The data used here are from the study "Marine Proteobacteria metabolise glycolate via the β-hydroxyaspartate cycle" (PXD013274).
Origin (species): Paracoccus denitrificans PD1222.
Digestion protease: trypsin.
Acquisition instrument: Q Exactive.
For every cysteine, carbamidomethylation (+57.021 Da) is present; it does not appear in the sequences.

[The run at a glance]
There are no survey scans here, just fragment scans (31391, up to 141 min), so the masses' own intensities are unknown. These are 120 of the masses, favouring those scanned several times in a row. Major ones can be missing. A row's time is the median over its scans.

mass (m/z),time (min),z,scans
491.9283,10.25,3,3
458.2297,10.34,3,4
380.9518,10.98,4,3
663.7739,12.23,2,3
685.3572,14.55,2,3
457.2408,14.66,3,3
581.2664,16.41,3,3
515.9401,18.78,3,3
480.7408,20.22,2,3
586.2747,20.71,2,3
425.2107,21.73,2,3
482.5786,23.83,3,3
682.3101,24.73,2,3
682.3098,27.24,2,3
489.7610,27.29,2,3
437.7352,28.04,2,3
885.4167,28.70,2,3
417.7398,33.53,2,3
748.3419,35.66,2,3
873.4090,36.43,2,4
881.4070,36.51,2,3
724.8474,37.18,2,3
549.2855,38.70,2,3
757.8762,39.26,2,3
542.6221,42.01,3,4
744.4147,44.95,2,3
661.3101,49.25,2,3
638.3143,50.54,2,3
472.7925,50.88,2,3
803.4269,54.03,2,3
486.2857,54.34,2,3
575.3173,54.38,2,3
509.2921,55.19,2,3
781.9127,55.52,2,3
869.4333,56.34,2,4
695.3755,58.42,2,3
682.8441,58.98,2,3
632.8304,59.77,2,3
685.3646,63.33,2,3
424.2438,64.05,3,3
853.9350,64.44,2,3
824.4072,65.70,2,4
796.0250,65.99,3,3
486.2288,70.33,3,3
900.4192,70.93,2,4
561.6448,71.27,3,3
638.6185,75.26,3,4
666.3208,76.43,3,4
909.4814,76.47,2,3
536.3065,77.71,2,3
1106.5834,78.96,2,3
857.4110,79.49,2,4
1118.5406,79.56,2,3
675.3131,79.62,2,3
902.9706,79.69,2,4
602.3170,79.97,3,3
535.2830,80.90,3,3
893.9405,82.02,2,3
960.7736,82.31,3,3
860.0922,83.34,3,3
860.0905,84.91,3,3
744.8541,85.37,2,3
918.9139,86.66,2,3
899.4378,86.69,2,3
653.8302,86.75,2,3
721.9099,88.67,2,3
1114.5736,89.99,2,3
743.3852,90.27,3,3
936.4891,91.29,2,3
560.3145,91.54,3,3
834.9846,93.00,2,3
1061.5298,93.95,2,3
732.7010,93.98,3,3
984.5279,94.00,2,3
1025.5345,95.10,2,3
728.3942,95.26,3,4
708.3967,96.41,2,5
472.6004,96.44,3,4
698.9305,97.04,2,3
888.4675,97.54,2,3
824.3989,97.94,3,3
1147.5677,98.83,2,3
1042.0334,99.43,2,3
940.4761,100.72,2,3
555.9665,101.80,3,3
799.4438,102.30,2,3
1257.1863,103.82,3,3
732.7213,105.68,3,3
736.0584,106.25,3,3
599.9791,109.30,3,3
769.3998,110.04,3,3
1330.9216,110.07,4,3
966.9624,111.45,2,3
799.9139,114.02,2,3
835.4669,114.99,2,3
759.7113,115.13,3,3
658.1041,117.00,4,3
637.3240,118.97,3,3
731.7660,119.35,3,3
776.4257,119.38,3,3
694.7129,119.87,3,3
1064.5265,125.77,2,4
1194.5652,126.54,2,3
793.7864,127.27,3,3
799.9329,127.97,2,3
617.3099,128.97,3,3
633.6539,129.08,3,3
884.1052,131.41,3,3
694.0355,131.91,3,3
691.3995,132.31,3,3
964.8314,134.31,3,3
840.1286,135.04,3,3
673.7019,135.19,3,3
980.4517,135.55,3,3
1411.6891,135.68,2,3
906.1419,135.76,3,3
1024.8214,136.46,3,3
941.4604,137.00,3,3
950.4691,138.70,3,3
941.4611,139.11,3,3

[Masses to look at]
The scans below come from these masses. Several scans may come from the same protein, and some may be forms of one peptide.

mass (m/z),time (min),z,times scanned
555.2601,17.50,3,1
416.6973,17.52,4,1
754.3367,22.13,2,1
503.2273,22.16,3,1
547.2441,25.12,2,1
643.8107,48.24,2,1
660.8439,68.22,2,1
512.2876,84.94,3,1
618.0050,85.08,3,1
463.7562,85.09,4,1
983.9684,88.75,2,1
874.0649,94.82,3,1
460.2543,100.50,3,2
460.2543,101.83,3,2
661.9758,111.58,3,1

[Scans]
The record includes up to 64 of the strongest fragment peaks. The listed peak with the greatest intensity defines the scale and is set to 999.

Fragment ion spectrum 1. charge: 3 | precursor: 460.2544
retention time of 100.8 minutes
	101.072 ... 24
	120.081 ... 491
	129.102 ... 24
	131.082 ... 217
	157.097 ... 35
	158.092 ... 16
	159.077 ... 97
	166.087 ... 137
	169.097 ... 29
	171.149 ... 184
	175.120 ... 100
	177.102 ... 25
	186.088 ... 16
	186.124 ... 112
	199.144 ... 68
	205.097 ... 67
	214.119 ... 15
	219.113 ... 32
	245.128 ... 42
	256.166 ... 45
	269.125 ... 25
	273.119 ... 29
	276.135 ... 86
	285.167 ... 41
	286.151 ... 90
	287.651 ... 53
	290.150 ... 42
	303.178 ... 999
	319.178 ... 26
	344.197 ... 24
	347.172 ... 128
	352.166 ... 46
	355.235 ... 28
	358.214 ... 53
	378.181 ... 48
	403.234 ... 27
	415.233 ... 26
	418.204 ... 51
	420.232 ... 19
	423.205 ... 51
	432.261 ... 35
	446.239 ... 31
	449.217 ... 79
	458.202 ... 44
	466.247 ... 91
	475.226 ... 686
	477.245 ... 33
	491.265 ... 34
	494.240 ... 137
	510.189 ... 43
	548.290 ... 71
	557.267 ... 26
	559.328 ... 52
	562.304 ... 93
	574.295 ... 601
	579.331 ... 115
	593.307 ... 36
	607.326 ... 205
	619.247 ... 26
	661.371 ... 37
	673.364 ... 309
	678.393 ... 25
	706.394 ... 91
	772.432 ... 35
ID: FGFAALVVVGDQR
Probability correct: 0.99
Close rivals: none found
Source protein: Small ribosomal subunit protein uS5 (rpsE, A1B044)
Ions assigned:
	101.072 ... 24 = imm(Q)
	120.081 ... 491 = imm(F)
	129.102 ... 24 = VG-CO internal
	131.082 ... 217 = ?
	157.097 ... 35 = VG internal
	158.092 ... 16 = y1-NH3
	159.077 ... 97 = ?
	166.087 ... 137 = ?
	169.097 ... 29 = ?
	171.149 ... 184 = VV-CO internal
	175.120 ... 100 = y1
	177.102 ... 25 = a2
	186.088 ... 16 = ?
	186.124 ... 112 = ?
	199.144 ... 68 = VV internal
	205.097 ... 67 = b2
	214.119 ... 15 = ?
	219.113 ... 32 = FA internal
	245.128 ... 42 = ?
	256.166 ... 45 = AAL internal
	269.125 ... 25 = ?
	273.119 ... 29 = ?
	276.135 ... 86 = GFA internal
	285.167 ... 41 = y2-H2O
	286.151 ... 90 = y2-NH3
	287.651 ... 53 = y5 2+
	290.150 ... 42 = FAA internal
	303.178 ... 999 = y2
	319.178 ... 26 = ?
	344.197 ... 24 = ?
	347.172 ... 128 = GFAA internal
	352.166 ... 46 = b3
	355.235 ... 28 = AALV internal
	358.214 ... 53 = ?
	378.181 ... 48 = ?
	403.234 ... 27 = FAAL internal
	415.233 ... 26 = ?
	418.204 ... 51 = y3
	420.232 ... 19 = ?
	423.205 ... 51 = b4
	432.261 ... 35 = ?
	446.239 ... 31 = ?
	449.217 ... 79 = ?
	458.202 ... 44 = y4-NH3
	466.247 ... 91 = a5
	475.226 ... 686 = y4
	477.245 ... 33 = ?
	491.265 ... 34 = ?
	494.240 ... 137 = b5
	510.189 ... 43 = ?
	548.290 ... 71 = ?
	557.267 ... 26 = y5-NH3
	559.328 ... 52 = ?
	562.304 ... 93 = ?
	574.295 ... 601 = y5
	579.331 ... 115 = a6
	593.307 ... 36 = ?
	607.326 ... 205 = b6
	619.247 ... 26 = ?
	661.371 ... 37 = ?
	673.364 ... 309 = y6
	678.393 ... 25 = ?
	706.394 ... 91 = b7
	772.432 ... 35 = y7

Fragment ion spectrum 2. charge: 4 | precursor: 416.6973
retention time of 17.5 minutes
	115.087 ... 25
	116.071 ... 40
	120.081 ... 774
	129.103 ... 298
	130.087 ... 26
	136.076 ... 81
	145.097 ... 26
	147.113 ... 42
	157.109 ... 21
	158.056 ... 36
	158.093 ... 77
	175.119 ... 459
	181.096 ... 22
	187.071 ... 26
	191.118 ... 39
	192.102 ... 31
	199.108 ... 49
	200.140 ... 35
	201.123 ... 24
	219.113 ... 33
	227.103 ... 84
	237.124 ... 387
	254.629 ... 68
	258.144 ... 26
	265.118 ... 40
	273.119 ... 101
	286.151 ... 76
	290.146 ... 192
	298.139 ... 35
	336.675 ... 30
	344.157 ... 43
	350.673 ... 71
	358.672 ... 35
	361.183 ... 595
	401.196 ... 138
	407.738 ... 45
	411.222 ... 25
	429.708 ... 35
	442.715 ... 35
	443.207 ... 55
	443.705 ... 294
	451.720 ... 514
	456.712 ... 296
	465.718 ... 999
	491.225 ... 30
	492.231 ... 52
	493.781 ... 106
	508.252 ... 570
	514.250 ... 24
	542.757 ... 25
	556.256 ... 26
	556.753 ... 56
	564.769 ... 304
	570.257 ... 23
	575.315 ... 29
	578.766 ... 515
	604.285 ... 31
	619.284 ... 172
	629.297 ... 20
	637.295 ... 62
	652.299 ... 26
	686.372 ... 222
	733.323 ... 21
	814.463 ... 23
ID: REEREETPEFADR
Probability correct: 0.99
Close rivals: none found
Source protein: Small ribosomal subunit protein uS5 (rpsE, A1B044)
Ions assigned:
	115.087 ... 25 = ?
	116.071 ... 40 = ?
	120.081 ... 774 = imm(F)
	129.103 ... 298 = ?
	130.087 ... 26 = ?
	136.076 ... 81 = ?
	145.097 ... 26 = ?
	147.113 ... 42 = ?
	157.109 ... 21 = y1-H2O
	158.056 ... 36 = ?
	158.093 ... 77 = y1-NH3
	175.119 ... 459 = y1
	181.096 ... 22 = y3 2+
	187.071 ... 26 = AD internal
	191.118 ... 39 = FA-CO internal
	192.102 ... 31 = ?
	199.108 ... 49 = TP internal
	200.140 ... 35 = ?
	201.123 ... 24 = ?
	219.113 ... 33 = FA internal
	227.103 ... 84 = PE internal
	237.124 ... 387 = ?
	254.629 ... 68 = y4 2+
	258.144 ... 26 = ?
	265.118 ... 40 = ?
	273.119 ... 101 = y2-NH3
	286.151 ... 76 = b2
	290.146 ... 192 = y2
	298.139 ... 35 = ?
	336.675 ... 30 = ?
	344.157 ... 43 = y3-NH3
	350.673 ... 71 = b5 2+
	358.672 ... 35 = y6-H2O 2+
	361.183 ... 595 = y3
	401.196 ... 138 = ?
	407.738 ... 45 = ?
	411.222 ... 25 = ?
	429.708 ... 35 = ?
	442.715 ... 35 = ?
	443.207 ... 55 = ?
	443.705 ... 294 = ?
	451.720 ... 514 = ?
	456.712 ... 296 = b7-H2O 2+
	465.718 ... 999 = b7 2+
	491.225 ... 30 = y4-NH3
	492.231 ... 52 = ?
	493.781 ... 106 = ?
	508.252 ... 570 = y4
	514.250 ... 24 = ?
	542.757 ... 25 = ?
	556.256 ... 26 = ?
	556.753 ... 56 = ?
	564.769 ... 304 = ?
	570.257 ... 23 = b9-NH3 2+
	575.315 ... 29 = ?
	578.766 ... 515 = b9 2+
	604.285 ... 31 = ?
	619.284 ... 172 = y5-H2O
	629.297 ... 20 = ?
	637.295 ... 62 = y5
	652.299 ... 26 = b10 2+
	686.372 ... 222 = ?
	733.323 ... 21 = ?
	814.463 ... 23 = ?

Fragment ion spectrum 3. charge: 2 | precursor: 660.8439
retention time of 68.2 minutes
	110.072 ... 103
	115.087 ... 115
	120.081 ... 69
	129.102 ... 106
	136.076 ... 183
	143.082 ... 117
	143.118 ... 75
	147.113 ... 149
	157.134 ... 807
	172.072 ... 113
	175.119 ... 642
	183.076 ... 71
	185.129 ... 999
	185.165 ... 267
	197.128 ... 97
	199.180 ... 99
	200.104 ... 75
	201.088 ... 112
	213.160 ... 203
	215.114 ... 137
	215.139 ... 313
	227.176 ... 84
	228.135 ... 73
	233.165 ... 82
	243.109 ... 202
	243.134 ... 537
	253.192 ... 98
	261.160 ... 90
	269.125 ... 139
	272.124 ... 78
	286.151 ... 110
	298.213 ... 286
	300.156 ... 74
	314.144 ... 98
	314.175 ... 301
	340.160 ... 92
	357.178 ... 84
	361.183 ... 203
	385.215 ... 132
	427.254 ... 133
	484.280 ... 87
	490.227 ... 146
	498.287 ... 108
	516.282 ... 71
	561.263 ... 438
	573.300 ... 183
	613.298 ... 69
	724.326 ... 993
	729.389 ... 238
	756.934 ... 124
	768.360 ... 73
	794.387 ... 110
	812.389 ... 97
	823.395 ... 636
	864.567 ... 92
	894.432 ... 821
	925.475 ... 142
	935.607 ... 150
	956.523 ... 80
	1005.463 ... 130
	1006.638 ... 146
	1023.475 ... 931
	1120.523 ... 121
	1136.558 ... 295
ID: ALIEAVYAEADR
Probability correct: 0.99
Close rivals: none found
Source protein: GCN5-related N-acetyltransferase (Pden_0549, A1AZG7)
Ions assigned:
	110.072 ... 103 = ?
	115.087 ... 115 = ?
	120.081 ... 69 = ?
	129.102 ... 106 = ?
	136.076 ... 183 = imm(Y)
	143.082 ... 117 = ?
	143.118 ... 75 = ?
	147.113 ... 149 = ?
	157.134 ... 807 = a2
	172.072 ... 113 = ?
	175.119 ... 642 = y1
	183.076 ... 71 = EA-H2O internal
	185.129 ... 999 = b2
	185.165 ... 267 = ?
	197.128 ... 97 = ?
	199.180 ... 99 = LI-CO internal
	200.104 ... 75 = ?
	201.088 ... 112 = EA internal
	213.160 ... 203 = ?
	215.114 ... 137 = ?
	215.139 ... 313 = IE-CO internal
	227.176 ... 84 = LI internal
	228.135 ... 73 = ?
	233.165 ... 82 = ?
	243.109 ... 202 = ?
	243.134 ... 537 = IE internal
	253.192 ... 98 = ?
	261.160 ... 90 = ?
	269.125 ... 139 = ?
	272.124 ... 78 = AEA internal
	286.151 ... 110 = ?
	298.213 ... 286 = b3
	300.156 ... 74 = EAV internal
	314.144 ... 98 = ?
	314.175 ... 301 = ?
	340.160 ... 92 = ?
	357.178 ... 84 = ?
	361.183 ... 203 = y3
	385.215 ... 132 = ?
	427.254 ... 133 = b4
	484.280 ... 87 = ?
	490.227 ... 146 = y4
	498.287 ... 108 = b5
	516.282 ... 71 = ?
	561.263 ... 438 = y5
	573.300 ... 183 = ?
	613.298 ... 69 = ?
	724.326 ... 993 = y6
	729.389 ... 238 = ?
	756.934 ... 124 = ?
	768.360 ... 73 = ?
	794.387 ... 110 = ?
	812.389 ... 97 = ?
	823.395 ... 636 = y7
	864.567 ... 92 = ?
	894.432 ... 821 = y8
	925.475 ... 142 = ?
	935.607 ... 150 = ?
	956.523 ... 80 = ?
	1005.463 ... 130 = y9-H2O
	1006.638 ... 146 = ?
	1023.475 ... 931 = y9
	1120.523 ... 121 = ?
	1136.558 ... 295 = y10
Further peaks fit a co-eluting peptide: GGGAAAAAVHLIALK (2+), giving 147.113 is y1; 172.072 is b3; 243.109 is b4; 314.144 is b5; 864.567 is y8; 935.607 is y9; 1006.638 is y10

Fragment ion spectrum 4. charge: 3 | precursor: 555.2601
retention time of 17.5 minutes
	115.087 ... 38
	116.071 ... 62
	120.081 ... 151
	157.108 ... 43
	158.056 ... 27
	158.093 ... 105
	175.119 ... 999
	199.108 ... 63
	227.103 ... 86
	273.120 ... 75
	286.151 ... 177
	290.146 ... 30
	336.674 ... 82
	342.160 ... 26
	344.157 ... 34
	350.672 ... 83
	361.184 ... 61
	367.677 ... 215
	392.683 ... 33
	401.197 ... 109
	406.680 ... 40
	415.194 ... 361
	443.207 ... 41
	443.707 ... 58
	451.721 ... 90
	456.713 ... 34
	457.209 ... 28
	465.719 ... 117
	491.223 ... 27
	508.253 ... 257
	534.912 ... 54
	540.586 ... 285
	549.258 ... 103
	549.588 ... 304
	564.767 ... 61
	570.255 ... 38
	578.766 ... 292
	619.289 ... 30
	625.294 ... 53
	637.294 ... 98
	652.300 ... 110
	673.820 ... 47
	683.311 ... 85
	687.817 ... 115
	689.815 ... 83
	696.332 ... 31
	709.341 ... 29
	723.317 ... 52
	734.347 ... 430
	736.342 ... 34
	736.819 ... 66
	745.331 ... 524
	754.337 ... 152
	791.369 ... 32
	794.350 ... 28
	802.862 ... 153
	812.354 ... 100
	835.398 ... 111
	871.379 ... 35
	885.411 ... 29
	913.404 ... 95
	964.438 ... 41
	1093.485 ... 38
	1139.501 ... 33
The same neutral mass as scan 2, in a different charge state and at about the same time. The peaks in common include that scan's b7 2+, b9 2+, b10 2+, y1, y2, y3, y4 and y5.
ID: REEREETPEFADR
Probability correct: 0.99
Close rivals: none found
Source protein: Small ribosomal subunit protein uS5 (rpsE, A1B044)
Ions assigned:
	115.087 ... 38 = ?
	116.071 ... 62 = ?
	120.081 ... 151 = imm(F)
	157.108 ... 43 = y1-H2O
	158.056 ... 27 = ?
	158.093 ... 105 = y1-NH3
	175.119 ... 999 = y1
	199.108 ... 63 = TP internal
	227.103 ... 86 = PE internal
	273.120 ... 75 = y2-NH3
	286.151 ... 177 = b2
	290.146 ... 30 = y2
	336.674 ... 82 = ?
	342.160 ... 26 = b5-NH3 2+
	344.157 ... 34 = y3-NH3
	350.672 ... 83 = b5 2+
	361.184 ... 61 = y3
	367.677 ... 215 = y6 2+
	392.683 ... 33 = ?
	401.197 ... 109 = ?
	406.680 ... 40 = b6-NH3 2+
	415.194 ... 361 = b3
	443.207 ... 41 = ?
	443.707 ... 58 = ?
	451.721 ... 90 = ?
	456.713 ... 34 = b7-H2O 2+
	457.209 ... 28 = b7-NH3 2+
	465.719 ... 117 = b7 2+
	491.223 ... 27 = y4-NH3
	508.253 ... 257 = y4
	534.912 ... 54 = ?
	540.586 ... 285 = ?
	549.258 ... 103 = p-H2O 3+
	549.588 ... 304 = p-NH3 3+
	564.767 ... 61 = ?
	570.255 ... 38 = b9-NH3 2+
	578.766 ... 292 = b9 2+
	619.289 ... 30 = y5-H2O
	625.294 ... 53 = y10 2+
	637.294 ... 98 = y5
	652.300 ... 110 = b10 2+
	673.820 ... 47 = ?
	683.311 ... 85 = b5-NH3
	687.817 ... 115 = b11 2+
	689.815 ... 83 = y11 2+
	696.332 ... 31 = ?
	709.341 ... 29 = ?
	723.317 ... 52 = ?
	734.347 ... 430 = y6
	736.342 ... 34 = ?
	736.819 ... 66 = b12-NH3 2+
	745.331 ... 524 = b12 2+
	754.337 ... 152 = y12 2+
	791.369 ... 32 = ?
	794.350 ... 28 = ?
	802.862 ... 153 = ?
	812.354 ... 100 = b6-NH3
	835.398 ... 111 = y7
	871.379 ... 35 = ?
	885.411 ... 29 = ?
	913.404 ... 95 = b7-NH3
	964.438 ... 41 = y8
	1093.485 ... 38 = y9
	1139.501 ... 33 = b9-NH3

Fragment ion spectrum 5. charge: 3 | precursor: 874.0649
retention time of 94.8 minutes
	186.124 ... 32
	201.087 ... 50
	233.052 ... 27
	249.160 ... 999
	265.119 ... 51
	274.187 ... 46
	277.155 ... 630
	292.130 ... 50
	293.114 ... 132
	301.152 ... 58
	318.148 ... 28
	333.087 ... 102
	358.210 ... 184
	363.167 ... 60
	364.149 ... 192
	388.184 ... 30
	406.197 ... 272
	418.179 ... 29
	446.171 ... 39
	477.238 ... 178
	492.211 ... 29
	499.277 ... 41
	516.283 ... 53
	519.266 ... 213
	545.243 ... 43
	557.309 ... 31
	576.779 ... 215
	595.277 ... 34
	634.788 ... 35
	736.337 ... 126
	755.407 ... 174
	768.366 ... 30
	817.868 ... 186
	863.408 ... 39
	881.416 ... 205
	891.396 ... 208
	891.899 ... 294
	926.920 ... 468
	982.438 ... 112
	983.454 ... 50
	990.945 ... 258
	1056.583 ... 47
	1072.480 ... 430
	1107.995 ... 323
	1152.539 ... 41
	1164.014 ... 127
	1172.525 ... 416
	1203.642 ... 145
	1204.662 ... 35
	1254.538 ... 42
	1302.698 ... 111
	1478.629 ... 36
ID: LYEAYQAFYGFDDRPPSFYDR
Probability correct: 0.99
Close rivals: none found
Source protein: GCN5-related N-acetyltransferase (Pden_0549, A1AZG7)
Ions assigned:
	186.124 ... 32 = ?
	201.087 ... 50 = EA internal
	233.052 ... 27 = ?
	249.160 ... 999 = a2
	265.119 ... 51 = YE-CO internal
	274.187 ... 46 = ?
	277.155 ... 630 = b2
	292.130 ... 50 = y4-NH3 2+
	293.114 ... 132 = YE internal
	301.152 ... 58 = ?
	318.148 ... 28 = ?
	333.087 ... 102 = ?
	358.210 ... 184 = ?
	363.167 ... 60 = AYQ internal
	364.149 ... 192 = YEA internal
	388.184 ... 30 = b3-H2O
	406.197 ... 272 = b3
	418.179 ... 29 = ?
	446.171 ... 39 = ?
	477.238 ... 178 = b4
	492.211 ... 29 = EAYQ internal
	499.277 ... 41 = ?
	516.283 ... 53 = ?
	519.266 ... 213 = y8 2+
	545.243 ... 43 = ?
	557.309 ... 31 = ?
	576.779 ... 215 = y9 2+
	595.277 ... 34 = ?
	634.788 ... 35 = ?
	736.337 ... 126 = y12 2+
	755.407 ... 174 = ?
	768.366 ... 30 = b6
	817.868 ... 186 = y13 2+
	863.408 ... 39 = y7-H2O
	881.416 ... 205 = y7
	891.396 ... 208 = y14 2+
	891.899 ... 294 = y14 2+ M+1
	926.920 ... 468 = y15 2+
	982.438 ... 112 = y16-NH3 2+
	983.454 ... 50 = ?
	990.945 ... 258 = y16 2+
	1056.583 ... 47 = ?
	1072.480 ... 430 = y17 2+
	1107.995 ... 323 = y18 2+
	1152.539 ... 41 = y9
	1164.014 ... 127 = y19-NH3 2+
	1172.525 ... 416 = y19 2+
	1203.642 ... 145 = ?
	1204.662 ... 35 = ?
	1254.538 ... 42 = ?
	1302.698 ... 111 = ?
	1478.629 ... 36 = ?

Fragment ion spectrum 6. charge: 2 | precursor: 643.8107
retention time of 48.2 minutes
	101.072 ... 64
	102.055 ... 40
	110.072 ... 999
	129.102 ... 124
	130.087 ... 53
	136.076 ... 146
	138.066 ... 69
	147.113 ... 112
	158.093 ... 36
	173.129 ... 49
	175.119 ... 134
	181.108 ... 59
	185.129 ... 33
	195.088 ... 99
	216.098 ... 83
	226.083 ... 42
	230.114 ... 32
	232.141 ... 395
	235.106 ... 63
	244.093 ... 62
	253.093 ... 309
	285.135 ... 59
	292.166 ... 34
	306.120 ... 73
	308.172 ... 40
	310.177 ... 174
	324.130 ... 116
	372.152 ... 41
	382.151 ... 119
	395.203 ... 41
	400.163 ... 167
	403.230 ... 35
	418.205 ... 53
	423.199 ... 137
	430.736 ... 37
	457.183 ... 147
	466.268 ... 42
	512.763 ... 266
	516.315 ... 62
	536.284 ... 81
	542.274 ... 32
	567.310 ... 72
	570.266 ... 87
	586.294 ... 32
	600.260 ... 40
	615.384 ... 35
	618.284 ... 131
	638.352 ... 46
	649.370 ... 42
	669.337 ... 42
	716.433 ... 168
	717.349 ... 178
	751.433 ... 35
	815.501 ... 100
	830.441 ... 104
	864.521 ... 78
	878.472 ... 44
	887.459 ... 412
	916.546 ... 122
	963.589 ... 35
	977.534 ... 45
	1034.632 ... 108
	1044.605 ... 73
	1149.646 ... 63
ID: DFHGLVAEADGR
Probability correct: 0.99
Close rivals: none found
Source protein: GCN5-related N-acetyltransferase (Pden_0549, A1AZG7)
Ions assigned:
	101.072 ... 64 = ?
	102.055 ... 40 = imm(E)
	110.072 ... 999 = imm(H)
	129.102 ... 124 = ?
	130.087 ... 53 = ?
	136.076 ... 146 = ?
	138.066 ... 69 = ?
	147.113 ... 112 = ?
	158.093 ... 36 = y1-NH3
	173.129 ... 49 = ?
	175.119 ... 134 = y1
	181.108 ... 59 = ?
	185.129 ... 33 = ?
	195.088 ... 99 = HG internal
	216.098 ... 83 = ?
	226.083 ... 42 = ?
	230.114 ... 32 = ?
	232.141 ... 395 = y2
	235.106 ... 63 = a2
	244.093 ... 62 = ADG internal
	253.093 ... 309 = ?
	285.135 ... 59 = FH internal
	292.166 ... 34 = ?
	306.120 ... 73 = ?
	308.172 ... 40 = HGL internal
	310.177 ... 174 = ?
	324.130 ... 116 = ?
	372.152 ... 41 = ?
	382.151 ... 119 = b3-H2O
	395.203 ... 41 = ?
	400.163 ... 167 = b3
	403.230 ... 35 = ?
	418.205 ... 53 = y4
	423.199 ... 137 = ?
	430.736 ... 37 = ?
	457.183 ... 147 = b4
	466.268 ... 42 = ?
	512.763 ... 266 = y10 2+
	516.315 ... 62 = ?
	536.284 ... 81 = ?
	542.274 ... 32 = a5
	567.310 ... 72 = ?
	570.266 ... 87 = b5
	586.294 ... 32 = y11 2+
	600.260 ... 40 = ?
	615.384 ... 35 = ?
	618.284 ... 131 = y6
	638.352 ... 46 = ?
	649.370 ... 42 = ?
	669.337 ... 42 = b6
	716.433 ... 168 = ?
	717.349 ... 178 = y7
	751.433 ... 35 = ?
	815.501 ... 100 = ?
	830.441 ... 104 = y8
	864.521 ... 78 = ?
	878.472 ... 44 = ?
	887.459 ... 412 = y9
	916.546 ... 122 = ?
	963.589 ... 35 = ?
	977.534 ... 45 = ?
	1034.632 ... 108 = ?
	1044.605 ... 73 = ?
	1149.646 ... 63 = ?
Further peaks fit a co-eluting peptide: HDAVLIATGVYK (2+), giving 147.113 is y1; 253.093 is b2; 310.177 is y2; 324.130 is b3; 423.199 is b4; 466.268 is y4; 536.284 is b5; 567.310 is y5; 638.352 is y6; 649.370 is b6; 751.433 is y7; 864.521 is y8; 878.472 is b9; 963.589 is y9; 1149.646 is y11

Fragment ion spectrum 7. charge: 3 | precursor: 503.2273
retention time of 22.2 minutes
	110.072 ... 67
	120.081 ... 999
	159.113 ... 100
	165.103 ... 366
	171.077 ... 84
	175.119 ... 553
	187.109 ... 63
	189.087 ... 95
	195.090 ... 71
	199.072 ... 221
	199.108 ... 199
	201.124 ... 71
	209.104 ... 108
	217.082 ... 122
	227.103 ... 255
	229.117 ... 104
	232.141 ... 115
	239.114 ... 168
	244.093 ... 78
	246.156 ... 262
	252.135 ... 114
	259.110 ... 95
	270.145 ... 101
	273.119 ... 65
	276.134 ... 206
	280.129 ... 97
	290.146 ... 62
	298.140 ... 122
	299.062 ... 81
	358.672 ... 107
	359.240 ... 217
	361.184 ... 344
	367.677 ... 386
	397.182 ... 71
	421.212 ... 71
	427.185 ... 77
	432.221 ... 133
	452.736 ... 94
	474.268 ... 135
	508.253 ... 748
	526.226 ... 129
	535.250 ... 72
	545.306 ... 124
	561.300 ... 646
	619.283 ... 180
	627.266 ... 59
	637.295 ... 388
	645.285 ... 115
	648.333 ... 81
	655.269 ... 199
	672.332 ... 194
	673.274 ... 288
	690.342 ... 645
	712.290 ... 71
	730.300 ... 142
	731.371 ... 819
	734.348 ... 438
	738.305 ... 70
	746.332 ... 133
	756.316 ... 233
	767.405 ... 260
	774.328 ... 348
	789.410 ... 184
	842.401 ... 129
Against scan 4, the neutral mass is about 156.10 Da lighter. Recurring here: scan 4's y1, y2, y3, y4, y5, y6 and y6 2+.
ID: EEREETPEFADR
Probability correct: 0.99
Close rivals: none found
Source protein: Small ribosomal subunit protein uS5 (rpsE, A1B044)
Ions assigned:
	110.072 ... 67 = ?
	120.081 ... 999 = imm(F)
	159.113 ... 100 = ?
	165.103 ... 366 = ?
	171.077 ... 84 = ?
	175.119 ... 553 = y1
	187.109 ... 63 = ?
	189.087 ... 95 = ?
	195.090 ... 71 = ?
	199.072 ... 221 = ?
	199.108 ... 199 = TP internal
	201.124 ... 71 = ?
	209.104 ... 108 = ?
	217.082 ... 122 = ?
	227.103 ... 255 = PE internal
	229.117 ... 104 = ?
	232.141 ... 115 = ?
	239.114 ... 168 = ?
	244.093 ... 78 = ?
	246.156 ... 262 = ?
	252.135 ... 114 = ?
	259.110 ... 95 = ?
	270.145 ... 101 = ?
	273.119 ... 65 = y2-NH3
	276.134 ... 206 = ?
	280.129 ... 97 = ?
	290.146 ... 62 = y2
	298.140 ... 122 = ?
	299.062 ... 81 = ?
	358.672 ... 107 = y6-H2O 2+
	359.240 ... 217 = ?
	361.184 ... 344 = y3
	367.677 ... 386 = y6 2+
	397.182 ... 71 = b3-H2O
	421.212 ... 71 = ?
	427.185 ... 77 = b7-H2O 2+
	432.221 ... 133 = ?
	452.736 ... 94 = ?
	474.268 ... 135 = ?
	508.253 ... 748 = y4
	526.226 ... 129 = b4-H2O
	535.250 ... 72 = ?
	545.306 ... 124 = ?
	561.300 ... 646 = ?
	619.283 ... 180 = y5-H2O
	627.266 ... 59 = ?
	637.295 ... 388 = y5
	645.285 ... 115 = a5
	648.333 ... 81 = ?
	655.269 ... 199 = b5-H2O
	672.332 ... 194 = ?
	673.274 ... 288 = b5
	690.342 ... 645 = ?
	712.290 ... 71 = ?
	730.300 ... 142 = ?
	731.371 ... 819 = ?
	734.348 ... 438 = y6
	738.305 ... 70 = ?
	746.332 ... 133 = a6
	756.316 ... 233 = b6-H2O
	767.405 ... 260 = ?
	774.328 ... 348 = b6
	789.410 ... 184 = ?
	842.401 ... 129 = ?

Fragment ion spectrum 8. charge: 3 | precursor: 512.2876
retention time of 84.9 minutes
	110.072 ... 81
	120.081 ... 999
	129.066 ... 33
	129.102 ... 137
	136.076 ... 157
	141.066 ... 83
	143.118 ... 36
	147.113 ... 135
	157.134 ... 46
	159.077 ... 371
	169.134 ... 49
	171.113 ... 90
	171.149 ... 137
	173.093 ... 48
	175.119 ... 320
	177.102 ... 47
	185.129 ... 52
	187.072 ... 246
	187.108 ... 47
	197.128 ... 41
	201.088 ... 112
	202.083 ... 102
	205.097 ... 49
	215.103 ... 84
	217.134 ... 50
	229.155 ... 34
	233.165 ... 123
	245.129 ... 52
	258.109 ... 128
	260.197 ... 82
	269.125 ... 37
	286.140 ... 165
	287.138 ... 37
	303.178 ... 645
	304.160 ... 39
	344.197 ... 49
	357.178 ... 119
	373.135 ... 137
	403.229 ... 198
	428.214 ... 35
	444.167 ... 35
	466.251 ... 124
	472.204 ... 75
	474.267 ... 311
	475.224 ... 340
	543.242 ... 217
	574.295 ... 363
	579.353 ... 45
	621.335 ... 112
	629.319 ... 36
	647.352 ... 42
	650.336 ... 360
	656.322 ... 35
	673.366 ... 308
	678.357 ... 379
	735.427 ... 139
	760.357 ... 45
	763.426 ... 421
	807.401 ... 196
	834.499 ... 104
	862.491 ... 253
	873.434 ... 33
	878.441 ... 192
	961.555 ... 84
Against scan 1, this peptide measures about 156.10 Da heavier. Shared peaks include scan 1's y1, y2, y4, y5 and y6. Shifted by that mass: that scan's b5 to 650.336 (b6 here), b6 to 763.426 (b7 here), b7 to 862.491 (b8 here).
ID: RFGFAALVVVGDQR
Probability correct: 0.99
Close rivals: none found
Source protein: Small ribosomal subunit protein uS5 (rpsE, A1B044)
Ions assigned:
	110.072 ... 81 = ?
	120.081 ... 999 = imm(F)
	129.066 ... 33 = ?
	129.102 ... 137 = ?
	136.076 ... 157 = ?
	141.066 ... 83 = ?
	143.118 ... 36 = ?
	147.113 ... 135 = ?
	157.134 ... 46 = AL-CO internal
	159.077 ... 371 = ?
	169.134 ... 49 = ?
	171.113 ... 90 = ?
	171.149 ... 137 = ?
	173.093 ... 48 = ?
	175.119 ... 320 = y1
	177.102 ... 47 = FG-CO internal
	185.129 ... 52 = AL internal
	187.072 ... 246 = ?
	187.108 ... 47 = ?
	197.128 ... 41 = ?
	201.088 ... 112 = ?
	202.083 ... 102 = ?
	205.097 ... 49 = FG internal
	215.103 ... 84 = ?
	217.134 ... 50 = ?
	229.155 ... 34 = ?
	233.165 ... 123 = ?
	245.129 ... 52 = ?
	258.109 ... 128 = ?
	260.197 ... 82 = ?
	269.125 ... 37 = ?
	286.140 ... 165 = ?
	287.138 ... 37 = ?
	303.178 ... 645 = y2
	304.160 ... 39 = ?
	344.197 ... 49 = ?
	357.178 ... 119 = ?
	373.135 ... 137 = ?
	403.229 ... 198 = ?
	428.214 ... 35 = ?
	444.167 ... 35 = ?
	466.251 ... 124 = ?
	472.204 ... 75 = ?
	474.267 ... 311 = ?
	475.224 ... 340 = y4
	543.242 ... 217 = ?
	574.295 ... 363 = y5
	579.353 ... 45 = ?
	621.335 ... 112 = ?
	629.319 ... 36 = ?
	647.352 ... 42 = ?
	650.336 ... 360 = b6
	656.322 ... 35 = ?
	673.366 ... 308 = y6
	678.357 ... 379 = ?
	735.427 ... 139 = a7
	760.357 ... 45 = ?
	763.426 ... 421 = b7
	807.401 ... 196 = ?
	834.499 ... 104 = a8
	862.491 ... 253 = b8
	873.434 ... 33 = ?
	878.441 ... 192 = ?
	961.555 ... 84 = b9
Further peaks fit a co-eluting peptide: DAADVAIAEGFAVER (3+), giving 187.072 is b2; 258.109 is b3; 304.160 is y2; 373.135 is b4; 403.229 is y3; 472.204 is b5; 474.267 is y4; 543.242 is b6; 621.335 is y5; 656.322 is b7; 678.357 is y6; 807.401 is y7; 878.441 is y8

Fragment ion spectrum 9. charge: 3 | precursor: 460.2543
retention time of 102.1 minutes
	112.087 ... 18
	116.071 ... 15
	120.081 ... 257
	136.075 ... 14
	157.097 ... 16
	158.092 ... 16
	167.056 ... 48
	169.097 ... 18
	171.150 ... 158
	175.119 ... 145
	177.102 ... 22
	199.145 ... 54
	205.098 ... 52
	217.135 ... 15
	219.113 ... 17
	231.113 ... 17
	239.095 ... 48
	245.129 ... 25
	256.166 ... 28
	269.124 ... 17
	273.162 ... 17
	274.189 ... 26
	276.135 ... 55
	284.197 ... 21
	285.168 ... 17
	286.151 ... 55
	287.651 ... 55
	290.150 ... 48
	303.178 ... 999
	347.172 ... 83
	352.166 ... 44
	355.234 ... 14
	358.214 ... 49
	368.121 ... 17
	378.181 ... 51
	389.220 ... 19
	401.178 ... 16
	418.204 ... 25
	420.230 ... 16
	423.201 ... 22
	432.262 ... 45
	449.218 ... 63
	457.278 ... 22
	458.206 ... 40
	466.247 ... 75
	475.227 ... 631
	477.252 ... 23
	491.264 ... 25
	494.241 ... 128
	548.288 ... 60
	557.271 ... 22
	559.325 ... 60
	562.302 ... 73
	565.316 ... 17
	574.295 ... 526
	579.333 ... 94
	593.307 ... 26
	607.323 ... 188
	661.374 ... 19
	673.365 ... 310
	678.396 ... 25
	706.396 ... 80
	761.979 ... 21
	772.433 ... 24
Same precursor as scan 1. The peaks in common include that scan's y1, y2, y3, y4, y5, y5 2+, y6 and y7.
ID: FGFAALVVVGDQR
Probability correct: 0.99
Close rivals: none found
Source protein: Small ribosomal subunit protein uS5 (rpsE, A1B044)
Ions assigned:
	112.087 ... 18 = imm(R-NH3)
	116.071 ... 15 = ?
	120.081 ... 257 = imm(F)
	136.075 ... 14 = ?
	157.097 ... 16 = VG internal
	158.092 ... 16 = y1-NH3
	167.056 ... 48 = ?
	169.097 ... 18 = ?
	171.150 ... 158 = VV-CO internal
	175.119 ... 145 = y1
	177.102 ... 22 = a2
	199.145 ... 54 = VV internal
	205.098 ... 52 = b2
	217.135 ... 15 = ?
	219.113 ... 17 = FA internal
	231.113 ... 17 = ?
	239.095 ... 48 = ?
	245.129 ... 25 = ?
	256.166 ... 28 = AAL internal
	269.124 ... 17 = ?
	273.162 ... 17 = ?
	274.189 ... 26 = ?
	276.135 ... 55 = GFA internal
	284.197 ... 21 = ALV internal
	285.168 ... 17 = y2-H2O
	286.151 ... 55 = y2-NH3
	287.651 ... 55 = y5 2+
	290.150 ... 48 = FAA internal
	303.178 ... 999 = y2
	347.172 ... 83 = GFAA internal
	352.166 ... 44 = b3
	355.234 ... 14 = AALV internal
	358.214 ... 49 = ?
	368.121 ... 17 = ?
	378.181 ... 51 = ?
	389.220 ... 19 = ?
	401.178 ... 16 = y3-NH3
	418.204 ... 25 = y3
	420.230 ... 16 = ?
	423.201 ... 22 = b4
	432.262 ... 45 = ?
	449.218 ... 63 = ?
	457.278 ... 22 = ?
	458.206 ... 40 = ?
	466.247 ... 75 = a5
	475.227 ... 631 = y4
	477.252 ... 23 = ?
	491.264 ... 25 = ?
	494.241 ... 128 = b5
	548.288 ... 60 = ?
	557.271 ... 22 = y5-NH3
	559.325 ... 60 = ?
	562.302 ... 73 = ?
	565.316 ... 17 = ?
	574.295 ... 526 = y5
	579.333 ... 94 = a6
	593.307 ... 26 = ?
	607.323 ... 188 = b6
	661.374 ... 19 = ?
	673.365 ... 310 = y6
	678.396 ... 25 = a7
	706.396 ... 80 = b7
	761.979 ... 21 = ?
	772.433 ... 24 = y7

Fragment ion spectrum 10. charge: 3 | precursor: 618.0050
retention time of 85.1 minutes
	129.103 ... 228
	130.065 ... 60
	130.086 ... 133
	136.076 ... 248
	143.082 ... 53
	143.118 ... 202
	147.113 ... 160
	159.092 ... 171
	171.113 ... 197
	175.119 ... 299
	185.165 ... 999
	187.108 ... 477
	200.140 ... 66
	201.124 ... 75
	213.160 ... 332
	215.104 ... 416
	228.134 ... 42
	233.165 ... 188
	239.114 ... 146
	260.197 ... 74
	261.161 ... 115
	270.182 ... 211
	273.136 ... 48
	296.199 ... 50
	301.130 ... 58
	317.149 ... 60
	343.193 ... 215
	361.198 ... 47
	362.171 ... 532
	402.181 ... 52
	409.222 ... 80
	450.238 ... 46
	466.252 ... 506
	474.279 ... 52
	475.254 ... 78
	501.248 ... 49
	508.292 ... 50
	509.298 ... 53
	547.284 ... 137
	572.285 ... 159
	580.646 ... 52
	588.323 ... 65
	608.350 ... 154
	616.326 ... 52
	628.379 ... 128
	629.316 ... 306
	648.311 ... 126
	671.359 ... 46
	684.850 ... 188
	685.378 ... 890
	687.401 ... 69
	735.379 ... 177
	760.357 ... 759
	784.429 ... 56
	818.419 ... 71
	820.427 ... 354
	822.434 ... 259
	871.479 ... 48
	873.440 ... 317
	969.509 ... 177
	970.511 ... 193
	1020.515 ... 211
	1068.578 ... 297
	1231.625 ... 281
ID: LVGLTHYVFHPNLWR
Probability correct: 0.99
Close rivals: none found
Source protein: GCN5-related N-acetyltransferase (Pden_0549, A1AZG7)
Ions assigned:
	129.103 ... 228 = ?
	130.065 ... 60 = ?
	130.086 ... 133 = ?
	136.076 ... 248 = imm(Y)
	143.082 ... 53 = ?
	143.118 ... 202 = GL-CO internal
	147.113 ... 160 = ?
	159.092 ... 171 = imm(W)
	171.113 ... 197 = GL internal
	175.119 ... 299 = y1
	185.165 ... 999 = a2
	187.108 ... 477 = ?
	200.140 ... 66 = NL-CO internal
	201.124 ... 75 = ?
	213.160 ... 332 = b2
	215.104 ... 416 = ?
	228.134 ... 42 = NL internal
	233.165 ... 188 = ?
	239.114 ... 146 = TH internal
	260.197 ... 74 = ?
	261.161 ... 115 = ?
	270.182 ... 211 = b3
	273.136 ... 48 = HY-CO internal
	296.199 ... 50 = ?
	301.130 ... 58 = HY internal
	317.149 ... 60 = ?
	343.193 ... 215 = y5 2+
	361.198 ... 47 = y2
	362.171 ... 532 = ?
	402.181 ... 52 = ?
	409.222 ... 80 = GLTH internal
	450.238 ... 46 = ?
	466.252 ... 506 = ?
	474.279 ... 52 = y3
	475.254 ... 78 = ?
	501.248 ... 49 = THYV internal
	508.292 ... 50 = ?
	509.298 ... 53 = ?
	547.284 ... 137 = y13 3+
	572.285 ... 159 = ?
	580.646 ... 52 = ?
	588.323 ... 65 = y4
	608.350 ... 154 = ?
	616.326 ... 52 = y9 2+
	628.379 ... 128 = ?
	629.316 ... 306 = ?
	648.311 ... 126 = ?
	671.359 ... 46 = ?
	684.850 ... 188 = y10 2+
	685.378 ... 890 = y5
	687.401 ... 69 = ?
	735.379 ... 177 = y11 2+
	760.357 ... 759 = ?
	784.429 ... 56 = b7
	818.419 ... 71 = ?
	820.427 ... 354 = y13 2+
	822.434 ... 259 = y6
	871.479 ... 48 = ?
	873.440 ... 317 = ?
	969.509 ... 177 = y7
	970.511 ... 193 = y7 M+1
	1020.515 ... 211 = ?
	1068.578 ... 297 = y8
	1231.625 ... 281 = y9

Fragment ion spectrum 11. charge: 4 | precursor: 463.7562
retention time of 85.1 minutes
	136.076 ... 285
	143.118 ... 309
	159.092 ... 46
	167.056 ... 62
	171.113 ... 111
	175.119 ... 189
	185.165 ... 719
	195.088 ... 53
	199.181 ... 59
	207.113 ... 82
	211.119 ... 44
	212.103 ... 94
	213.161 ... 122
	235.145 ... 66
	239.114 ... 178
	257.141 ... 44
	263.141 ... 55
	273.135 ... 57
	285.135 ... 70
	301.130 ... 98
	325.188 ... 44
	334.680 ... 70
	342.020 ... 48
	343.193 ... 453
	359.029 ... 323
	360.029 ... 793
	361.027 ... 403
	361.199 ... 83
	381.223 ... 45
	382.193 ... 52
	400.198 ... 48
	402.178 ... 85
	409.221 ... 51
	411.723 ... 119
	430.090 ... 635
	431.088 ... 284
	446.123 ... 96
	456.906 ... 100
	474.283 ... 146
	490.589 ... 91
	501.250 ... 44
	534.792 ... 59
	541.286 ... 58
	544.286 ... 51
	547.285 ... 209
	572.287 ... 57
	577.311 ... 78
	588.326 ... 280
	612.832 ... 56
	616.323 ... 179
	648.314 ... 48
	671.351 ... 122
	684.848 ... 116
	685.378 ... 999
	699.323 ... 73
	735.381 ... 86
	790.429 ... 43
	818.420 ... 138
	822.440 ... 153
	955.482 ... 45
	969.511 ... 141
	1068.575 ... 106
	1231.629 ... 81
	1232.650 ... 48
Same neutral mass as scan 10, at another charge and at about the same time. Recurring here: that scan's y6, y7, y8, y9, y9 2+, y10 2+, y11 2+ and y13 3+.
ID: LVGLTHYVFHPNLWR
Probability correct: 0.99
Close rivals: none found
Source protein: GCN5-related N-acetyltransferase (Pden_0549, A1AZG7)
Ions assigned:
	136.076 ... 285 = imm(Y)
	143.118 ... 309 = GL-CO internal
	159.092 ... 46 = imm(W)
	167.056 ... 62 = ?
	171.113 ... 111 = GL internal
	175.119 ... 189 = y1
	185.165 ... 719 = a2
	195.088 ... 53 = ?
	199.181 ... 59 = ?
	207.113 ... 82 = ?
	211.119 ... 44 = TH-CO internal
	212.103 ... 94 = PN internal
	213.161 ... 122 = b2
	235.145 ... 66 = YV-CO internal
	239.114 ... 178 = TH internal
	257.141 ... 44 = FH-CO internal
	263.141 ... 55 = YV internal
	273.135 ... 57 = HY-CO internal
	285.135 ... 70 = FH internal
	301.130 ... 98 = HY internal
	325.188 ... 44 = PNL internal
	334.680 ... 70 = y5-NH3 2+
	342.020 ... 48 = ?
	343.193 ... 453 = y5 2+
	359.029 ... 323 = ?
	360.029 ... 793 = ?
	361.027 ... 403 = ?
	361.199 ... 83 = y2
	381.223 ... 45 = ?
	382.193 ... 52 = ?
	400.198 ... 48 = HYV internal
	402.178 ... 85 = THY internal
	409.221 ... 51 = GLTH internal
	411.723 ... 119 = y6 2+
	430.090 ... 635 = ?
	431.088 ... 284 = ?
	446.123 ... 96 = ?
	456.906 ... 100 = y10 3+
	474.283 ... 146 = y3
	490.589 ... 91 = y11 3+
	501.250 ... 44 = THYV internal
	534.792 ... 59 = y8 2+
	541.286 ... 58 = ?
	544.286 ... 51 = ?
	547.285 ... 209 = y13 3+
	572.287 ... 57 = ?
	577.311 ... 78 = ?
	588.326 ... 280 = y4
	612.832 ... 56 = ?
	616.323 ... 179 = y9 2+
	648.314 ... 48 = ?
	671.351 ... 122 = ?
	684.848 ... 116 = y10 2+
	685.378 ... 999 = y5
	699.323 ... 73 = ?
	735.381 ... 86 = y11 2+
	790.429 ... 43 = ?
	818.420 ... 138 = ?
	822.440 ... 153 = y6
	955.482 ... 45 = ?
	969.511 ... 141 = y7
	1068.575 ... 106 = y8
	1231.629 ... 81 = y9
	1232.650 ... 48 = ?

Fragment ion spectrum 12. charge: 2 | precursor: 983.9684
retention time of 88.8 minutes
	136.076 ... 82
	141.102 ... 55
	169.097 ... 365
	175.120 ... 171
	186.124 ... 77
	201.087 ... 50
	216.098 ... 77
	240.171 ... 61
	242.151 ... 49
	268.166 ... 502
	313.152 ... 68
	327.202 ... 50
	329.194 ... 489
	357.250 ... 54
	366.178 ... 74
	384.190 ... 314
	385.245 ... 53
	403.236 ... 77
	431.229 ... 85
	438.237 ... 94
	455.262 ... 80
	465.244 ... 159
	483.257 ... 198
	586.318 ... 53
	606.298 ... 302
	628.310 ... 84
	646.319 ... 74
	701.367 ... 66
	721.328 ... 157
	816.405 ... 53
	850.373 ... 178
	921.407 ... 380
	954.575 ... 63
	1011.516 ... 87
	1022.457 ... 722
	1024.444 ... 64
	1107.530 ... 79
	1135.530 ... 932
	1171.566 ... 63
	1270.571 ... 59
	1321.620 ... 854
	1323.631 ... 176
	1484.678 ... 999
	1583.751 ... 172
ID: AGSPAVYWLTAEDNYPGR
Probability correct: 0.99
Close rivals: none found
Source protein: GCN5-related N-acetyltransferase (Pden_0549, A1AZG7)
Ions assigned:
	136.076 ... 82 = imm(Y)
	141.102 ... 55 = PA-CO internal
	169.097 ... 365 = PA internal
	175.120 ... 171 = y1
	186.124 ... 77 = ?
	201.087 ... 50 = AE internal
	216.098 ... 77 = b3
	240.171 ... 61 = ?
	242.151 ... 49 = ?
	268.166 ... 502 = PAV internal
	313.152 ... 68 = b4
	327.202 ... 50 = ?
	329.194 ... 489 = y3
	357.250 ... 54 = ?
	366.178 ... 74 = b5-H2O
	384.190 ... 314 = b5
	385.245 ... 53 = ?
	403.236 ... 77 = ?
	431.229 ... 85 = PAVY internal
	438.237 ... 94 = ?
	455.262 ... 80 = a6
	465.244 ... 159 = b6-H2O
	483.257 ... 198 = b6
	586.318 ... 53 = ?
	606.298 ... 302 = y5
	628.310 ... 84 = b7-H2O
	646.319 ... 74 = b7
	701.367 ... 66 = ?
	721.328 ... 157 = y6
	816.405 ... 53 = ?
	850.373 ... 178 = y7
	921.407 ... 380 = y8
	954.575 ... 63 = ?
	1011.516 ... 87 = ?
	1022.457 ... 722 = y9
	1024.444 ... 64 = ?
	1107.530 ... 79 = ?
	1135.530 ... 932 = y10
	1171.566 ... 63 = ?
	1270.571 ... 59 = ?
	1321.620 ... 854 = y11
	1323.631 ... 176 = ?
	1484.678 ... 999 = y12
	1583.751 ... 172 = y13

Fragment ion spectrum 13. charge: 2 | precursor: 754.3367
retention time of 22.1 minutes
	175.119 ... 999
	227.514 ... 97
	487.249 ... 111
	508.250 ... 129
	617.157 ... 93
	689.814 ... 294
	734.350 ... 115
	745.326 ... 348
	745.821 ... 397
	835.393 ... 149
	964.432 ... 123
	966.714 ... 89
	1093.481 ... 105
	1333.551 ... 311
The same neutral mass as scan 7, in a different charge state and at about the same time. Recurring here: that scan's y1, y4 and y6.
ID: EEREETPEFADR
Probability correct: 0.99
Close rivals: none found
Source protein: Small ribosomal subunit protein uS5 (rpsE, A1B044)
Ions assigned:
	175.119 ... 999 = y1
	227.514 ... 97 = ?
	487.249 ... 111 = ?
	508.250 ... 129 = y4
	617.157 ... 93 = ?
	689.814 ... 294 = y11 2+
	734.350 ... 115 = y6
	745.326 ... 348 = p-H2O 2+
	745.821 ... 397 = p-NH3 2+
	835.393 ... 149 = y7
	964.432 ... 123 = y8
	966.714 ... 89 = ?
	1093.481 ... 105 = y9
	1333.551 ... 311 = b11

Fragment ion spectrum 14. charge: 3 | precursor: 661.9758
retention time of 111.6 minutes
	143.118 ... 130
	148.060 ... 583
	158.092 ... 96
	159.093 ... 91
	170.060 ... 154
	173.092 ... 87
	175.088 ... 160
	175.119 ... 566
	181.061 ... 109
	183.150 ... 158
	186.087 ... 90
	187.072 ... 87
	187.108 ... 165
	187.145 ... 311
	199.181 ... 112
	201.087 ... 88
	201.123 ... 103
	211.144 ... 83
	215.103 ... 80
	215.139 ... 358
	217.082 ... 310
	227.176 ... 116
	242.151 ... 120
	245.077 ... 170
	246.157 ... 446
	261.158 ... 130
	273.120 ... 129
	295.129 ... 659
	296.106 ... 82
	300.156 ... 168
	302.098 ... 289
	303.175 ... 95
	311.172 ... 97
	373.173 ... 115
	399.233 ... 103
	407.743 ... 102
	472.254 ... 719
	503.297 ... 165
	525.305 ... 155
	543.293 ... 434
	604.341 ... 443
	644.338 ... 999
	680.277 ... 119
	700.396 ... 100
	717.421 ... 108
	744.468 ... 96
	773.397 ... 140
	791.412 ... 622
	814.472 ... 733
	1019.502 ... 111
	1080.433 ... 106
ID: DEGVCYLQDLFTAPEAR
Probability correct: 0.99
Close rivals: none found
Source protein: GCN5-related N-acetyltransferase (Pden_0549, A1AZG7)
Ions assigned:
	143.118 ... 130 = ?
	148.060 ... 583 = ?
	158.092 ... 96 = y1-NH3
	159.093 ... 91 = ?
	170.060 ... 154 = ?
	173.092 ... 87 = TA internal
	175.088 ... 160 = ?
	175.119 ... 566 = y1
	181.061 ... 109 = ?
	183.150 ... 158 = ?
	186.087 ... 90 = ?
	187.072 ... 87 = EG internal
	187.108 ... 165 = ?
	187.145 ... 311 = ?
	199.181 ... 112 = ?
	201.087 ... 88 = EA internal
	201.123 ... 103 = ?
	211.144 ... 83 = ?
	215.103 ... 80 = ?
	215.139 ... 358 = ?
	217.082 ... 310 = a2
	227.176 ... 116 = ?
	242.151 ... 120 = LQ internal
	245.077 ... 170 = b2
	246.157 ... 446 = y2
	261.158 ... 130 = ?
	273.120 ... 129 = ?
	295.129 ... 659 = ?
	296.106 ... 82 = ?
	300.156 ... 168 = ?
	302.098 ... 289 = b3
	303.175 ... 95 = ?
	311.172 ... 97 = ?
	373.173 ... 115 = ?
	399.233 ... 103 = ?
	407.743 ... 102 = ?
	472.254 ... 719 = y4
	503.297 ... 165 = ?
	525.305 ... 155 = ?
	543.293 ... 434 = y5
	604.341 ... 443 = ?
	644.338 ... 999 = y6
	680.277 ... 119 = ?
	700.396 ... 100 = ?
	717.421 ... 108 = ?
	744.468 ... 96 = ?
	773.397 ... 140 = y7-H2O
	791.412 ... 622 = y7
	814.472 ... 733 = ?
	1019.502 ... 111 = y9
	1080.433 ... 106 = b9

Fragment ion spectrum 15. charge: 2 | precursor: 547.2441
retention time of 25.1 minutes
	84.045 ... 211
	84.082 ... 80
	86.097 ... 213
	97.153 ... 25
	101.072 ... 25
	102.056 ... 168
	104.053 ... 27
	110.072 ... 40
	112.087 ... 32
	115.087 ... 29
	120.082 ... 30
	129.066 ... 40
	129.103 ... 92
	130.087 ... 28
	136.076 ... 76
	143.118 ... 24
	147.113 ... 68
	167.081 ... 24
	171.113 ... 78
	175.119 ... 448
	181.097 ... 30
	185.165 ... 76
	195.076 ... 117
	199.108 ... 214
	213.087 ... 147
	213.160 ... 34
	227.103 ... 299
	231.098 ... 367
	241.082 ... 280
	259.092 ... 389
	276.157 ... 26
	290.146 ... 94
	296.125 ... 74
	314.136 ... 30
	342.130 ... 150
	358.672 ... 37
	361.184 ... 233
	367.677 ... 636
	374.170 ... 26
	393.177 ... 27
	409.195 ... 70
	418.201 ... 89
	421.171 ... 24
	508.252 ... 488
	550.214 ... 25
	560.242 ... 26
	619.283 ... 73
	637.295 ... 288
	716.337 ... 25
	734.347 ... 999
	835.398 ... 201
Relative to scan 13, the neutral mass is about 414.19 Da lighter. Shared peaks include scan 13's y1, y4, y6 and y7.
ID: EETPEFADR
Probability correct: 0.99
Close rivals: none found
Source protein: Small ribosomal subunit protein uS5 (rpsE, A1B044)
Ions assigned:
	84.045 ... 211 = imm(E-H2O)
	84.082 ... 80 = ?
	86.097 ... 213 = ?
	97.153 ... 25 = ?
	101.072 ... 25 = ?
	102.056 ... 168 = a1
	104.053 ... 27 = ?
	110.072 ... 40 = ?
	112.087 ... 32 = imm(R-NH3)
	115.087 ... 29 = ?
	120.082 ... 30 = imm(F)
	129.066 ... 40 = ?
	129.103 ... 92 = ?
	130.087 ... 28 = ?
	136.076 ... 76 = ?
	143.118 ... 24 = ?
	147.113 ... 68 = ?
	167.081 ... 24 = ?
	171.113 ... 78 = TP-CO internal
	175.119 ... 448 = y1
	181.097 ... 30 = TP-H2O internal
	185.165 ... 76 = ?
	195.076 ... 117 = ?
	199.108 ... 214 = TP internal
	213.087 ... 147 = ?
	213.160 ... 34 = ?
	227.103 ... 299 = PE internal
	231.098 ... 367 = a2
	241.082 ... 280 = b2-H2O
	259.092 ... 389 = b2
	276.157 ... 26 = ?
	290.146 ... 94 = y2
	296.125 ... 74 = ?
	314.136 ... 30 = ?
	342.130 ... 150 = b3-H2O
	358.672 ... 37 = y6-H2O 2+
	361.184 ... 233 = y3
	367.677 ... 636 = y6 2+
	374.170 ... 26 = PEF internal
	393.177 ... 27 = ?
	409.195 ... 70 = y7-H2O 2+
	418.201 ... 89 = y7 2+
	421.171 ... 24 = ?
	508.252 ... 488 = y4
	550.214 ... 25 = ?
	560.242 ... 26 = ?
	619.283 ... 73 = y5-H2O
	637.295 ... 288 = y5
	716.337 ... 25 = y6-H2O
	734.347 ... 999 = y6
	835.398 ... 201 = y7

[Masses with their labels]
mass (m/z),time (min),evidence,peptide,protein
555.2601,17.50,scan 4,REEREETPEFADR,rpsE
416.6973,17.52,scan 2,REEREETPEFADR,rpsE
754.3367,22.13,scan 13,EEREETPEFADR,rpsE
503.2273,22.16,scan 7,EEREETPEFADR,rpsE
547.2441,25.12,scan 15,EETPEFADR,rpsE
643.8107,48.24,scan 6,DFHGLVAEADGR,GCN5-related N-acetyltransferase (A1AZG7)
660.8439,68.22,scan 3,ALIEAVYAEADR,GCN5-related N-acetyltransferase (A1AZG7)
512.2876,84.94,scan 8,RFGFAALVVVGDQR,rpsE
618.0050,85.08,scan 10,LVGLTHYVFHPNLWR,GCN5-related N-acetyltransferase (A1AZG7)
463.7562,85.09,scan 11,LVGLTHYVFHPNLWR,GCN5-related N-acetyltransferase (A1AZG7)
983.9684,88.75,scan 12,AGSPAVYWLTAEDNYPGR,GCN5-related N-acetyltransferase (A1AZG7)
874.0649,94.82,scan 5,LYEAYQAFYGFDDRPPSFYDR,GCN5-related N-acetyltransferase (A1AZG7)
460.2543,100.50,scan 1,FGFAALVVVGDQR,rpsE
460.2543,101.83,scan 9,FGFAALVVVGDQR,rpsE
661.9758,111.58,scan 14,DEGVCYLQDLFTAPEAR,GCN5-related N-acetyltransferase (A1AZG7)

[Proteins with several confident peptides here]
- Scans 1, 2, 4, 7, 8, 9, 13 and 15: 5 peptides of Small ribosomal subunit protein uS5 (rpsE, A1B044). These scans cover residues 11-23 and 39-52 of its 188 residues.
- Scans 3, 5, 6, 10, 11, 12 and 14: 6 peptides of GCN5-related N-acetyltransferase (Pden_0549, A1AZG7). These scans cover residues 16-36, 48-91 and 98-127 of its 146 residues.